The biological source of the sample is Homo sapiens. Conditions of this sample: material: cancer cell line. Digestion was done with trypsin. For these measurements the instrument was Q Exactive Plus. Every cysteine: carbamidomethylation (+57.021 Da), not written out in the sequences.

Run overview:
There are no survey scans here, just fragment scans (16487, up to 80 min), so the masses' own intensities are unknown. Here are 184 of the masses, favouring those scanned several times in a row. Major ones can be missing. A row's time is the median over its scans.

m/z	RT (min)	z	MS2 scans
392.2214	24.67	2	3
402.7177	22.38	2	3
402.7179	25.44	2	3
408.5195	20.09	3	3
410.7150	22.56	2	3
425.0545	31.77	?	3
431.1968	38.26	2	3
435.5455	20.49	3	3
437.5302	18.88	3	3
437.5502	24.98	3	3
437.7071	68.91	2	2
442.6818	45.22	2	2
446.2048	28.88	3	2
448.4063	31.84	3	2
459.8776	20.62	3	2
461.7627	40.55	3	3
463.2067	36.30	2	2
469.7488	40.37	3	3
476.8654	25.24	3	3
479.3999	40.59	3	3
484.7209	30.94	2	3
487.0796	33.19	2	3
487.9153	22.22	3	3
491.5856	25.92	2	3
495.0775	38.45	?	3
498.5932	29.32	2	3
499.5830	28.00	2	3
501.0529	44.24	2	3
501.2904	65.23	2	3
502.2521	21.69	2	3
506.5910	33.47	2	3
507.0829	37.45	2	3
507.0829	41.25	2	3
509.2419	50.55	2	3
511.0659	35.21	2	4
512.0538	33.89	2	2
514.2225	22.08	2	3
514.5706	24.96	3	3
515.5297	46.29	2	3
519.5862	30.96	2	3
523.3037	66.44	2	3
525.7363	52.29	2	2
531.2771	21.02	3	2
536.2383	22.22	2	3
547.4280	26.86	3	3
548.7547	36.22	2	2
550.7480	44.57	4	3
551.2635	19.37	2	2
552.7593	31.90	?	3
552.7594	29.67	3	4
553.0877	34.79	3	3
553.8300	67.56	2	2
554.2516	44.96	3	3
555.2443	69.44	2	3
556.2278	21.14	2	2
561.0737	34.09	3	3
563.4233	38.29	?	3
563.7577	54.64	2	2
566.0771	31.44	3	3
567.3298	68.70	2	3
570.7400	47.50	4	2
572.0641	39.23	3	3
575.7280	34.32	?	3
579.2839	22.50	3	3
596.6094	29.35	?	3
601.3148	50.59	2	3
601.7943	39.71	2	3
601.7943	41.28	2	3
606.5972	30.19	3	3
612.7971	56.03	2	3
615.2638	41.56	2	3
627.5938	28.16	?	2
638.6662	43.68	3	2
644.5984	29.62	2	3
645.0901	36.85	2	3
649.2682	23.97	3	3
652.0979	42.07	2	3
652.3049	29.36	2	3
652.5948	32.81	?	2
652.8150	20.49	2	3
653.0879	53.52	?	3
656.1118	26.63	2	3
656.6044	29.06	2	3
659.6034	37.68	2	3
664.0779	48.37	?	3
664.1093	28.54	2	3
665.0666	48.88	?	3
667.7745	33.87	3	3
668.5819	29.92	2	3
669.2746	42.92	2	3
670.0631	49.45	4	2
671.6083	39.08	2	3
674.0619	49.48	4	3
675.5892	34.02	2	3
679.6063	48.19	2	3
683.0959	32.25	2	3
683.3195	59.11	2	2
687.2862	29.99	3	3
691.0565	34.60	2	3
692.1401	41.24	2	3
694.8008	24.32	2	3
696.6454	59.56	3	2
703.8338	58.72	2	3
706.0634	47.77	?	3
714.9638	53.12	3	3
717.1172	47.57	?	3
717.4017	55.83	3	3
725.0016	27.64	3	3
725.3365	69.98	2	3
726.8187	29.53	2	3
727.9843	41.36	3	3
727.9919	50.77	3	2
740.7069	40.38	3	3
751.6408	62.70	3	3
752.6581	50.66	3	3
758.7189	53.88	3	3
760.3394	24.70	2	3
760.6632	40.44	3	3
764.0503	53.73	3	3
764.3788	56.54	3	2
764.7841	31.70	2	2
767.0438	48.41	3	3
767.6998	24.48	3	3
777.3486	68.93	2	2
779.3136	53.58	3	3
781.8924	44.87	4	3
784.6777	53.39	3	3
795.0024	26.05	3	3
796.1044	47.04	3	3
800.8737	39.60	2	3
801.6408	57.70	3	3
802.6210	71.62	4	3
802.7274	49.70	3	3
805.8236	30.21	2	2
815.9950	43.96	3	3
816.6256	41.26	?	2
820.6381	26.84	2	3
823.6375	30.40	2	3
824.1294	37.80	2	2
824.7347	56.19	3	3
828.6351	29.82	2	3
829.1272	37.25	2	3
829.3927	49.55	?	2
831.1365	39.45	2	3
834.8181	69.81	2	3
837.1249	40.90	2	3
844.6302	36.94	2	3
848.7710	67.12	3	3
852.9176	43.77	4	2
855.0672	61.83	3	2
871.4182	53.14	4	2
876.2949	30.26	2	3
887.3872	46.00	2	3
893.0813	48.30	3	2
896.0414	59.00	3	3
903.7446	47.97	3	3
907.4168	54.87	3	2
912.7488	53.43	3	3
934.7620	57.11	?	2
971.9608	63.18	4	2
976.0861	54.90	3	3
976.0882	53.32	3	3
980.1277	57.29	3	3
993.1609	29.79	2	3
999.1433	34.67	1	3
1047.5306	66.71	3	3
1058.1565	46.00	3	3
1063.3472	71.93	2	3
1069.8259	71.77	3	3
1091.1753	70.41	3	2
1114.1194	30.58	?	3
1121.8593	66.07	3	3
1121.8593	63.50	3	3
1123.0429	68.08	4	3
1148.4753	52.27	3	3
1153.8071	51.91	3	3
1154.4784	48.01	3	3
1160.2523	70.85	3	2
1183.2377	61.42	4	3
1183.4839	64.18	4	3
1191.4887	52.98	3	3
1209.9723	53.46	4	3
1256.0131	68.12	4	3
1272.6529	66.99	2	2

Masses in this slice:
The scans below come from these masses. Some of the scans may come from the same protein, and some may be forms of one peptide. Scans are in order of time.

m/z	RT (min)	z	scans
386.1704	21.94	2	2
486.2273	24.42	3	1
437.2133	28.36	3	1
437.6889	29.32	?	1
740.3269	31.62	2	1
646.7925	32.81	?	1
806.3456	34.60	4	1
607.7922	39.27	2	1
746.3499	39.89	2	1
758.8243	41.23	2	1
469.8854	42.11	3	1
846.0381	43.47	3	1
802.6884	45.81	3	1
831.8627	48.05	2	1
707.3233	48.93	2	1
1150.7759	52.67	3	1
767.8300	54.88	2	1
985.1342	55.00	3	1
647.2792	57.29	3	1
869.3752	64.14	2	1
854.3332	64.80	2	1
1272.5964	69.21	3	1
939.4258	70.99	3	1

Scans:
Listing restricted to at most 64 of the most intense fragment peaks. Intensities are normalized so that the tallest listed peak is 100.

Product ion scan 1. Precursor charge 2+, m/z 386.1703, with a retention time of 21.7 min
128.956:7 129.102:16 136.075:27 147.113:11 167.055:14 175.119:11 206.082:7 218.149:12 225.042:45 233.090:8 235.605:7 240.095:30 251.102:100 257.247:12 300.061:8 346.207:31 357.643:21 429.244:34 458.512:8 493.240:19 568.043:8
Peaks accounted for: -
Possible sequences: unidentified

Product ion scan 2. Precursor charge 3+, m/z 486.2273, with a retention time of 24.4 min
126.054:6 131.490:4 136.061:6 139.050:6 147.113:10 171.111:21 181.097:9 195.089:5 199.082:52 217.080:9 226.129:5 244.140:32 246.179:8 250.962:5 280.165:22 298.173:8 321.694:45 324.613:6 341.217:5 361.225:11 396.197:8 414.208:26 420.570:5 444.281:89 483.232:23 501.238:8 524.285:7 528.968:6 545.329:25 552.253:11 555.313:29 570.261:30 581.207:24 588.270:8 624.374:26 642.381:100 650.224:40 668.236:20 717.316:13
Peaks accounted for:
  147.113 y1+
  246.179 y2+
  444.281 y4+
  545.329 y5+
  642.381 y6+
  321.694 y6++
  244.140 b2+
  624.374 y6-H2O+
  226.129 b2-H2O+
  414.208 b4-H3PO4+
  501.238 b5-H3PO4+
  581.207 b5-H2O+
  588.270 b6-H3PO4+
  668.236 b6-H2O+
  717.316 b7-H3PO4+
  217.080 internal SE
  280.165 internal PTV-H2O
  298.173 internal PTV
Possible sequences:
1. RSS(ph)TSSEPTPTVK, likely, 65%
2. RS(ph)STSSEPTPTVK, long shot, 15%
3. RSST(ph)SSEPTPTVK, long shot, 10%
Protein: Cytospin-A (SPECC1L, Q69YQ0)

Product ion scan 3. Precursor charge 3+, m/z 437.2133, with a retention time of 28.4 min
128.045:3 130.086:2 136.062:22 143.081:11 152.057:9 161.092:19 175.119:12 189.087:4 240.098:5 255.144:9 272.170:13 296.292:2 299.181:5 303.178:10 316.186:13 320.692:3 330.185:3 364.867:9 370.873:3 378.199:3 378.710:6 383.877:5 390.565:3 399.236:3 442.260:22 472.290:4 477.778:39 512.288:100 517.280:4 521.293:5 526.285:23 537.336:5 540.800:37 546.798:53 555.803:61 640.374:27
Peaks accounted for:
  175.119 y1+
  272.170 y2+
  472.290 y4+
  640.374 y6+
  320.692 y6++
  442.260 y8++
  477.778 y9++
  189.087 b2+
  255.144 y2-NH3+
  512.288 y10-H3PO4++
  555.803 y11-H3PO4++
  161.092 a2+
Possible sequences:
1. TSS(ph)ASRPASLPR, very likely, 95%
Protein: Cytospin-A (SPECC1L, Q69YQ0)

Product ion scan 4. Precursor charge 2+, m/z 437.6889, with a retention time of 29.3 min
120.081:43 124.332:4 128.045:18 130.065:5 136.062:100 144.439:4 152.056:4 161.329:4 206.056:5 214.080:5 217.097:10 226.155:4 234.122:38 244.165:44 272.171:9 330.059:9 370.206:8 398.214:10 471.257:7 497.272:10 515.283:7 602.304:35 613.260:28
Peaks accounted for:
  244.165 y2+
  613.260 y5+
  226.155 y2-H2O+
  515.283 y5-H3PO4+
  234.122 a2+
  120.081 imm F
Possible sequences:
1. NFTTS(ph)PK, toss-up, 50%
2. NFT(ph)TSPK, long shot, 25%
3. NFTT(ph)SPK, long shot, 10%
Protein: Ubiquitin carboxyl-terminal hydrolase 4 (USP4, Q13107)

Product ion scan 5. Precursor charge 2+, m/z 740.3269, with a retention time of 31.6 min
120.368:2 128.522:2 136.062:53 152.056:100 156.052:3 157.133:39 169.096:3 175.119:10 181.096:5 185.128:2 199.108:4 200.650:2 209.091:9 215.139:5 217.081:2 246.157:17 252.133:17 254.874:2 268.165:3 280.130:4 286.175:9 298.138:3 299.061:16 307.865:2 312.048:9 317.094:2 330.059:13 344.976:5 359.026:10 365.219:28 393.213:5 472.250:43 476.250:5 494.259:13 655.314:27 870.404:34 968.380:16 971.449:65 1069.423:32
Peaks accounted for:
  175.119 y1+
  246.157 y2+
  472.250 y4+
  968.380 y8+
  1069.423 y9+
  298.138 b3+
  655.314 y6-H3PO4+
  870.404 y8-H3PO4+
  971.449 y9-H3PO4+
  209.091 b2-H2O+
  280.130 b3-H2O+
  393.213 b4-H2O+
  494.259 b5-H2O+
  199.108 a2+
  157.133 internal AI-CO
  169.096 internal PA
  185.128 internal AI
  215.139 internal IT
  268.165 internal AIT-H2O
  286.175 internal AIT
Possible sequences:
1. EPAITSQNS(ph)PEAR, near certain, 98%
Protein: Transcription elongation factor A protein 1 (TCEA1, P23193)

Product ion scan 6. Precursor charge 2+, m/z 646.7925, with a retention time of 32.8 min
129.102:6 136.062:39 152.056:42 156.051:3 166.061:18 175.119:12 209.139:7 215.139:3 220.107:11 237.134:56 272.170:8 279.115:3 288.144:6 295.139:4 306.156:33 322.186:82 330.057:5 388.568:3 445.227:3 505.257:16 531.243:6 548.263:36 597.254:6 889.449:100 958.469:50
Peaks accounted for:
  175.119 y1+
  322.186 y2+
  889.449 y7+
  445.227 y7++
  597.254 y9++
  237.134 b2+
  958.469 y8-H3PO4+
  548.263 y9-H3PO4++
  306.156 b3-H3PO4+
  209.139 a2+
Possible sequences:
1. VHS(ph)PQQVDFR, near certain, 99%
Protein: Myosin light chain kinase, smooth muscle (MYLK, Q15746)

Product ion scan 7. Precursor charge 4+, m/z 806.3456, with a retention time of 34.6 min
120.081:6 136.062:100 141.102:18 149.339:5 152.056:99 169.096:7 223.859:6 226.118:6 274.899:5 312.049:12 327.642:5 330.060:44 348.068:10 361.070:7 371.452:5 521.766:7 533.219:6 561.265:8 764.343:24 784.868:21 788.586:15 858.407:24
Peaks accounted for:
  561.265 y4+
  521.766 y8++
  788.586 y27++++
  169.096 b2+
  533.219 b10++
  784.868 y14-H3PO4++
  858.407 y15-H3PO4++
  141.102 a2+
  120.081 imm F
Possible sequences:
1. APSEEELHGDQTDFGQGSQS(ph)PQKQEEQR, toss-up, 50%
2. APSEEELHGDQTDFGQGS(ph)QSPQKQEEQR, long shot, 10%
Protein: Protein phosphatase Slingshot homolog 3 (SSH3, Q8TE77), if the peptide is right

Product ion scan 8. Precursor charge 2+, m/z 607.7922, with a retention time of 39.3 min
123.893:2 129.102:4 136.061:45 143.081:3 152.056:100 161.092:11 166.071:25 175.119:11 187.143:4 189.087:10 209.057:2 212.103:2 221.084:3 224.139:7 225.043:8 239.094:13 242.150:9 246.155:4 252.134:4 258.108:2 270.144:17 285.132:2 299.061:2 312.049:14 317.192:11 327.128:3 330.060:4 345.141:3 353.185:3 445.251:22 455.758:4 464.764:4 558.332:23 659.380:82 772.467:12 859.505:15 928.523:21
Peaks accounted for:
  175.119 y1+
  246.155 y2+
  317.192 y3+
  445.251 y4+
  558.332 y5+
  659.380 y6+
  772.467 y7+
  859.505 y8+
  189.087 b2+
  928.523 y9-H3PO4+
  464.764 y9-H3PO4++
  258.108 b3-H3PO4+
  345.141 b4-H3PO4+
  161.092 a2+
  143.081 internal AA
  242.150 internal LQ
Possible sequences:
1. TSS(ph)SITLQAAR, very likely, 95%
Protein: Myosin light chain kinase, smooth muscle (MYLK, Q15746)

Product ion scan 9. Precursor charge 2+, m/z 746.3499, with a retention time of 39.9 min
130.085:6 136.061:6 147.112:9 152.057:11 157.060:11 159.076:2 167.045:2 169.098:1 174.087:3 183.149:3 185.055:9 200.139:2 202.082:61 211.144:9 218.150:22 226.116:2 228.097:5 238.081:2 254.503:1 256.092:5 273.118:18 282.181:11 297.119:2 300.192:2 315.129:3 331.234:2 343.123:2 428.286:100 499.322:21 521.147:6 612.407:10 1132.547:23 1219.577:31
Peaks accounted for: -
Possible sequences: not identified

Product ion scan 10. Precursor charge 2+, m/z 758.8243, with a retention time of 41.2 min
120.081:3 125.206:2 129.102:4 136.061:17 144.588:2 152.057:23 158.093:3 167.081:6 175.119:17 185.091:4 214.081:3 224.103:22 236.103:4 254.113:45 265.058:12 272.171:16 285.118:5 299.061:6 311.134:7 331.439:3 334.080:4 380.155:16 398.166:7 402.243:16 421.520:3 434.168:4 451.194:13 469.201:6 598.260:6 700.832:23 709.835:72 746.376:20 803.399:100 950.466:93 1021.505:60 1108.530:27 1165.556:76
Peaks accounted for:
  175.119 y1+
  402.243 y3+
  746.376 y6+
  803.399 y7+
  950.466 y8+
  1021.505 y9+
  1108.530 y10+
  1165.556 y11+
  265.058 b2+
  158.093 y1-NH3+
  167.081 b2-H3PO4+
  254.113 b3-H3PO4+
  334.080 b3-H2O+
  311.134 b4-H3PO4+
  398.166 b5-H3PO4+
  469.201 b6-H3PO4+
  709.835 prec-H3PO4++
  185.091 internal PS
  120.081 imm F
Possible sequences:
1. S(ph)PSGSAFGSQENLR, very likely, 90%
2. SPS(ph)GSAFGSQENLR, long shot, 5%
Protein: Dedicator of cytokinesis protein 7 (DOCK7, Q96N67)

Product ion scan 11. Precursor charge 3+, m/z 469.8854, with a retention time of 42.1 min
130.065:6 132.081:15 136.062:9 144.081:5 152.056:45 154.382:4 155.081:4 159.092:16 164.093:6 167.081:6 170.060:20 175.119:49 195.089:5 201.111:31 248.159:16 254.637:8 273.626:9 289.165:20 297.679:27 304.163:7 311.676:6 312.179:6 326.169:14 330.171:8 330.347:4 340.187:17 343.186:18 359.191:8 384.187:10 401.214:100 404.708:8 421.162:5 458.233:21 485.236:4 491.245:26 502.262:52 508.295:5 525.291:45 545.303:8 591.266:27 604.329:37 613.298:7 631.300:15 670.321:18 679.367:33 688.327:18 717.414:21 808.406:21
Peaks accounted for:
  175.119 y1+
  304.163 y2+
  401.214 y3+
  201.111 y3++
  502.262 y4+
  631.300 y5+
  688.327 y6+
  343.186 b2+
  384.187 y3-NH3+
  485.236 y4-NH3+
  613.298 y5-H2O+
  670.321 y6-H2O+
  525.291 b4-H3PO4+
  311.676 b5-H3PO4++
  679.367 b6-H3PO4+
  340.187 b6-H3PO4++
  808.406 b7-H3PO4+
  404.708 b7-H3PO4++
  155.081 internal PG
  159.092 imm W
Possible sequences:
1. WRLS(ph)PGETPER, near certain, 99%
Protein: Phostensin (PPP1R18, Q6NYC8)

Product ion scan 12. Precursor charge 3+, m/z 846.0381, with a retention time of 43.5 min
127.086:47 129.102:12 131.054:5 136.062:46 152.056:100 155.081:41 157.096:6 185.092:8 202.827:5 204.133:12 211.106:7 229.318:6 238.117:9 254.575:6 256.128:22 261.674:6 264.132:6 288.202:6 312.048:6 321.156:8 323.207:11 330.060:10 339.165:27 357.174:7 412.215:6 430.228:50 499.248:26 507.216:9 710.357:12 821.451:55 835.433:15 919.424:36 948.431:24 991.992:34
Peaks accounted for:
  204.133 y2+
  430.228 y4+
  919.424 y8+
  155.081 b2+
  256.128 b3+
  357.174 b4+
  129.102 y1-H2O+
  412.215 y4-H2O+
  499.248 y5-H3PO4+
  821.451 y8-H3PO4+
  238.117 b3-H2O+
  339.165 b4-H2O+
  127.086 a2+
  323.207 internal PPK
Possible sequences:
1. GPTTGEGALDLSDVHS(ph)PPKS(ph)PEGK, likely, 75%
2. GPTTGEGALDLS(ph)DVHSPPKS(ph)PEGK, long shot, 10%
Protein: Centrosomal protein 43 (CEP43, O95684)

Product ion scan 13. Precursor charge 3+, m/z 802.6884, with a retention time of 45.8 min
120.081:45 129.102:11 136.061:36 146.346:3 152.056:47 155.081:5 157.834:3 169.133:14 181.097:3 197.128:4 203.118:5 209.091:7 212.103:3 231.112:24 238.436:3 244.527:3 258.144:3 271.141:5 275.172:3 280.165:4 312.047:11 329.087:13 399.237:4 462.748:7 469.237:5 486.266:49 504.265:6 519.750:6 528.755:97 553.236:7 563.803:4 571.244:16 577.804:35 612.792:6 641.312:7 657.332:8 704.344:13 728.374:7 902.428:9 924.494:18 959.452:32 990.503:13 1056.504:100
Peaks accounted for:
  275.172 y2+
  486.266 y4+
  902.428 y9+
  959.452 y10+
  1056.504 y11+
  528.755 y11++
  641.312 y14++
  329.087 b2+
  129.102 y1-H2O+
  258.144 y2-NH3+
  469.237 y4-NH3+
  519.750 y11-H2O++
  990.503 y21-H3PO4++
  231.112 b2-H3PO4+
  155.081 internal PG
  169.133 internal PV-CO
  197.128 internal PV
  212.103 internal PN
  120.081 imm F
Possible sequences:
1. FT(ph)PVASKFS(ph)PGAPGGSGSQPNQK, very likely, 85%
2. FT(ph)PVAS(ph)KFSPGAPGGSGSQPNQK, long shot, 5%
Protein: Zyxin (ZYX, Q15942)

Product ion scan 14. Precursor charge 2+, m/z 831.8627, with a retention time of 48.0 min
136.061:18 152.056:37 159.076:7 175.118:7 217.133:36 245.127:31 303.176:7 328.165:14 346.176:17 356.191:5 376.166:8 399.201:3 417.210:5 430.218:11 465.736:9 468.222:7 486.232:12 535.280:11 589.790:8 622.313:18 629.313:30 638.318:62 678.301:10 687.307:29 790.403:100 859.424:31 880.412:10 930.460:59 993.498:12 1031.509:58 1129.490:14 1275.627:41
Peaks accounted for:
  175.118 y1+
  535.280 y5+
  622.313 y6+
  790.403 y8+
  1129.490 y11+
  687.307 y13++
  159.076 b2+
  859.424 y9-H3PO4+
  430.218 y9-H3PO4++
  930.460 y10-H3PO4+
  465.736 y10-H3PO4++
  1031.509 y11-H3PO4+
  589.790 y12-H3PO4++
  1275.627 y13-H3PO4+
  638.318 y13-H3PO4++
  678.301 y13-H2O++
  217.133 internal PF-CO
  245.127 internal PF
  328.165 internal PFT-H2O
  346.176 internal PFT
  376.166 internal MPF
  417.210 internal PFTA
Possible sequences:
1. SAMPFTAS(ph)PASSTTAR, near certain, 99%
Protein: PDZ and LIM domain protein 1 (PDLIM1, O00151)

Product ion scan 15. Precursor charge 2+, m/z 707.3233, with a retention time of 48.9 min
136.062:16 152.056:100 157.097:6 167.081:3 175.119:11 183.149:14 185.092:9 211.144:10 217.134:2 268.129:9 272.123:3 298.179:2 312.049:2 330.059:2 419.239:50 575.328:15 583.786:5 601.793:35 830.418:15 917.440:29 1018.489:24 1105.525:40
Peaks accounted for:
  175.119 y1+
  419.239 y3+
  575.328 y5+
  211.144 b2+
  298.179 b3+
  830.418 y8-H3PO4+
  917.440 y9-H3PO4+
  1018.489 y10-H3PO4+
  1105.525 y11-H3PO4+
  601.793 y12-H3PO4++
  183.149 a2+
  157.097 internal GV
  167.081 internal PS-H2O
  185.092 internal PS
Possible sequences:
1. LPSTSGS(ph)EGVPFR, very likely, 90%
2. LPSTS(ph)GSEGVPFR, long shot, 10%
Protein: Ephrin type-A receptor 2 (EPHA2, P29317)

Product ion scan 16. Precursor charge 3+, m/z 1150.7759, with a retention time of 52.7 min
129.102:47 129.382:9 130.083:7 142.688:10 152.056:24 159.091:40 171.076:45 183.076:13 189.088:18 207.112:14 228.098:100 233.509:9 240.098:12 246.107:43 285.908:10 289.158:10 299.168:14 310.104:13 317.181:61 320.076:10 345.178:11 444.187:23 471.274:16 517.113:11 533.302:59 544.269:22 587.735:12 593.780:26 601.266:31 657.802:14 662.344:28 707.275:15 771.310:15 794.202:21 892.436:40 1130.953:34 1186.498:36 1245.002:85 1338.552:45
Peaks accounted for:
  533.302 y5+
  662.344 y6+
  892.436 y8+
  587.735 y10++
  189.088 b2+
  246.107 b3+
  345.178 b4+
  129.102 y1-H2O+
  707.275 y12-NH3++
  771.310 y13-H2O++
  171.076 b2-H2O+
  228.098 b3-H2O+
  317.181 a4+
  159.091 imm W
Possible sequences:
1. STGVSFWTQDS(ph)DENEQEQQS(ph)DTEEGSNKK, long shot, 25%
2. STGVSFWT(ph)QDSDENEQEQQS(ph)DTEEGSNKK, long shot, 20%
3. STGVS(ph)FWTQDSDENEQEQQS(ph)DTEEGSNKK, long shot, 20%
4. STGVSFWT(ph)QDS(ph)DENEQEQQSDTEEGSNKK, long shot, 5%
Protein: Protein phosphatase 1 regulatory subunit 12A (PPP1R12A, O14974), if the peptide is right

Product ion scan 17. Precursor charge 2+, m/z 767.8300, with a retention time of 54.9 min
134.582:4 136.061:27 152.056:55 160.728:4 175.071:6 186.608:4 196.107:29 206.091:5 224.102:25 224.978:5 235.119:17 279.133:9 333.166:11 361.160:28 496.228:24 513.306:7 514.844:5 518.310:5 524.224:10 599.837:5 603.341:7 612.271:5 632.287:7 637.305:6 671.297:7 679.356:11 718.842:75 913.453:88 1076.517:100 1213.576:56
Peaks accounted for:
  279.133 y2+
  679.356 y5+
  913.453 y7+
  1076.517 y8+
  1213.576 y9+
  224.102 b3-H3PO4+
  361.160 b4-H3PO4+
  524.224 b5-H3PO4+
  671.297 b6-H3PO4+
  718.842 prec-H3PO4++
  235.119 internal PH
Possible sequences:
1. GS(ph)PHYFSPFRPY, near certain, 99%
Protein: Serine/arginine-rich splicing factor 9 (SRSF9, Q13242)

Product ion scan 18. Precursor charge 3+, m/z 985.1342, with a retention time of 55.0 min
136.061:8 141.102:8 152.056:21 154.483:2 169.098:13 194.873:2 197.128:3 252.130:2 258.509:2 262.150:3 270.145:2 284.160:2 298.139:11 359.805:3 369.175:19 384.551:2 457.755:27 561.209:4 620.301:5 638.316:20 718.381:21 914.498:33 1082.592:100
Peaks accounted for:
  262.150 y2+
  718.381 y6+
  914.498 y8+
  457.755 y8++
  1082.592 y10+
  169.098 b2+
  298.139 b3+
  369.175 b4+
  638.316 b7+
  620.301 b7-H2O+
  141.102 a2+
  270.145 a3+
  197.128 internal PV
  284.160 internal PVS
  561.209 internal PS(ph)PAQ
Possible sequences:
1. PAEAPTAPS(ph)PAQTLENSEPAPVSQLQSR, likely, 65%
2. PAEAPTAPSPAQTLENS(ph)EPAPVSQLQSR, long shot, 15%
3. PAEAPTAPSPAQT(ph)LENSEPAPVSQLQSR, long shot, 10%
Protein: Septin-9 (SEPTIN9, Q9UHD8)

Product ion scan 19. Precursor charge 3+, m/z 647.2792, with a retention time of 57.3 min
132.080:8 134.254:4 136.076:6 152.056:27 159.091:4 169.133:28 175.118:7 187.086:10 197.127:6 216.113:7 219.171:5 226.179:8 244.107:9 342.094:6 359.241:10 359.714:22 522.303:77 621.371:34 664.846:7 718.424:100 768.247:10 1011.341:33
Peaks accounted for:
  175.118 y1+
  359.241 y3+
  522.303 y4+
  621.371 y5+
  718.424 y6+
  359.714 y6++
  244.107 b2+
  1011.341 b9-H3PO4+
  216.113 a2+
  169.133 internal PV-CO
  197.127 internal PV
  136.076 imm Y
  159.091 imm W
Possible sequences:
1. GWDS(ph)SHEDDLPVYLAR, toss-up, 50%
2. GWDSS(ph)HEDDLPVYLAR, toss-up, 40%
Protein: Isoform LCRMP-4 of Dihydropyrimidinase-related protein 3 (DPYSL3, Q14195-2)

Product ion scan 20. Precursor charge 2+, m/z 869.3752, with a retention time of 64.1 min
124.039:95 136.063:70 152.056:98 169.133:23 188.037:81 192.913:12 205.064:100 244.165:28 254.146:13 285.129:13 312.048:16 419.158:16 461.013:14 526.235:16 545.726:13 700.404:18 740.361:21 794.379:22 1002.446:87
Peaks accounted for:
  244.165 y2+
  526.235 y4+
  740.361 y6+
  1002.446 y8+
  205.064 b2+
  419.158 b4-CH4SO+
Possible sequences:
1. GM(ox)YDGPVFDLTTT(ph)PK, toss-up, 60%
2. GM(ox)YDGPVFDLTT(ph)TPK, long shot, 20%
3. GM(ox)YDGPVFDLT(ph)TTPK, long shot, 10%
Protein: Isoform LCRMP-4 of Dihydropyrimidinase-related protein 3 (DPYSL3, Q14195-2) (or a close relative)

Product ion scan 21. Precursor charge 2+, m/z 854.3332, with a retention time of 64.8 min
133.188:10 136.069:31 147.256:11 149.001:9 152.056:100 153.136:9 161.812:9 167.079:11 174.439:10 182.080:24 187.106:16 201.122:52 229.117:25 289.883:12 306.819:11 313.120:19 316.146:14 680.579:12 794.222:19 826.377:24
Peaks accounted for:
  182.080 y1+
  313.120 y2+
  229.117 b2+
  316.146 b3+
  201.122 a2+
Possible sequences:
1. DLSSS(ph)PPGPYGQEMY, toss-up, 45%
2. DLSSSPPGPY(ph)GQEMY, long shot, 10%
3. DLSS(ph)SPPGPYGQEMY, long shot, 5%
Protein: 5'-AMP-activated protein kinase subunit beta-2 (PRKAB2, O43741), if the peptide is right

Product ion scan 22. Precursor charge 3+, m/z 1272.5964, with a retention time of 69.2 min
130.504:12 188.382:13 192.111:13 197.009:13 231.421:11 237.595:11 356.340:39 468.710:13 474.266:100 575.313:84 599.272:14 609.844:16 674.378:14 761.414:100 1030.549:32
Peaks accounted for:
  474.266 y4+
  575.313 y5+
  674.378 y6+
  761.414 y7+
  1030.549 y10+
  599.272 y11++
Possible sequences:
1. DISAQEGASPASLMAMGTTSPQLSLSSS(ph)PTASVTPTTR, toss-up, 40%
2. DISAQEGASPASLMAMGTTSPQLSLS(ph)SSPTASVTPTTR, long shot, 5%
3. DISAQEGASPASLMAMGTTSPQLSLSS(ph)SPTASVTPTTR, long shot, 5%
Protein: Cytospin-A (SPECC1L, Q69YQ0), if the peptide is right

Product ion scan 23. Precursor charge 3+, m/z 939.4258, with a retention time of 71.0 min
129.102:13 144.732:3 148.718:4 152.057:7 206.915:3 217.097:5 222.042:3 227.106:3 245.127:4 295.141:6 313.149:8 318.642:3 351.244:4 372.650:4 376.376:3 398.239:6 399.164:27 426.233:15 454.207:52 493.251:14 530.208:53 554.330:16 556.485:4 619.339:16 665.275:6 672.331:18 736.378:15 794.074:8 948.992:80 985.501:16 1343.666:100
Peaks accounted for:
  619.339 y5+
  985.501 y9+
  493.251 y9++
  1343.666 y13+
  672.331 y13++
  736.378 y14++
  948.992 y19++
  399.164 b4-H3PO4+
  530.208 b5-H3PO4+
  245.127 internal PF
  313.149 internal PGSA
  426.233 internal PGSAL
  554.330 internal PGSALK
Possible sequences:
1. (pyro)-QAFS(ph)MYEPGSALKPFGGPPGDELTTR, likely, 75%
2. (pyro)-QAFSMY(ph)EPGSALKPFGGPPGDELTTR, long shot, 10%
Protein: ARF GTPase-activating protein GIT1 (GIT1, Q9Y2X7)

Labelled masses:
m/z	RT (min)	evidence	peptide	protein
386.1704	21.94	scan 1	unknown	-
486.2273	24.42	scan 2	RSS(ph)TSSEPTPTVK (site uncertain)	SPECC1L
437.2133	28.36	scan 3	TSS(ph)ASRPASLPR	SPECC1L
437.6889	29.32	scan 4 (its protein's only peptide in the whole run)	NFTTS(ph)PK (site uncertain)	USP4 (rests on one peptide)
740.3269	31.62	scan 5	EPAITSQNS(ph)PEAR	TCEA1
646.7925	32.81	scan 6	VHS(ph)PQQVDFR	MYLK
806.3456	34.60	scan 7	APSEEELHGDQTDFGQGSQS(ph)PQKQEEQR (only a guess)	SSH3, if the peptide is right
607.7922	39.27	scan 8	TSS(ph)SITLQAAR	MYLK
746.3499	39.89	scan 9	unknown	-
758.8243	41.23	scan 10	S(ph)PSGSAFGSQENLR (site uncertain)	DOCK7
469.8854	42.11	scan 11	WRLS(ph)PGETPER	PPP1R18
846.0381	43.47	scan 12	GPTTGEGALDLSDVHS(ph)PPKS(ph)PEGK (site uncertain)	CEP43
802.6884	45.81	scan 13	FT(ph)PVASKFS(ph)PGAPGGSGSQPNQK (site uncertain)	ZYX
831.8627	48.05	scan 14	SAMPFTAS(ph)PASSTTAR	PDLIM1
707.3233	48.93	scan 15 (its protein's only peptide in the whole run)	LPSTSGS(ph)EGVPFR (site uncertain)	EPHA2 (rests on one peptide)
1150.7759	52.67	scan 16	STGVSFWTQDS(ph)DENEQEQQS(ph)DTEEGSNKK (only a guess)	PPP1R12A, if the peptide is right
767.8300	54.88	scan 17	GS(ph)PHYFSPFRPY	SRSF9
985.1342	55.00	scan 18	PAEAPTAPS(ph)PAQTLENSEPAPVSQLQSR (site uncertain)	SEPTIN9
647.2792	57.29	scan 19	GWDS(ph)SHEDDLPVYLAR (site uncertain)	DPYSL3
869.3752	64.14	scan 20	GM(ox)YDGPVFDLTTT(ph)PK (site uncertain)	DPYSL3 (or a close relative)
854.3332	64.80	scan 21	DLSSS(ph)PPGPYGQEMY (only a guess)	PRKAB2, if the peptide is right
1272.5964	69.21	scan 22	DISAQEGASPASLMAMGTTSPQLSLSSS(ph)PTASVTPTTR (only a guess)	SPECC1L, if the peptide is right
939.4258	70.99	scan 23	(pyro)-QAFS(ph)MYEPGSALKPFGGPPGDELTTR (site uncertain)	GIT1

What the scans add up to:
- Scans 2 and 3: 2 peptides of Cytospin-A (SPECC1L, Q69YQ0). These scans cover residues 830-842 and 920-931 of its 1117 residues. Scan 22 may belong here too.
- Scans 6 and 8: 2 peptides of Myosin light chain kinase, smooth muscle (MYLK, Q15746). These scans cover residues 341-351 and 945-954 of its 1914 residues.
- Scans 19 and 20: 2 peptides of Isoform LCRMP-4 of Dihydropyrimidinase-related protein 3 (DPYSL3, Q14195-2). These scans cover residues 7-22 and 611-625 of its 684 residues. 1 of the peptides could also come from a close relative.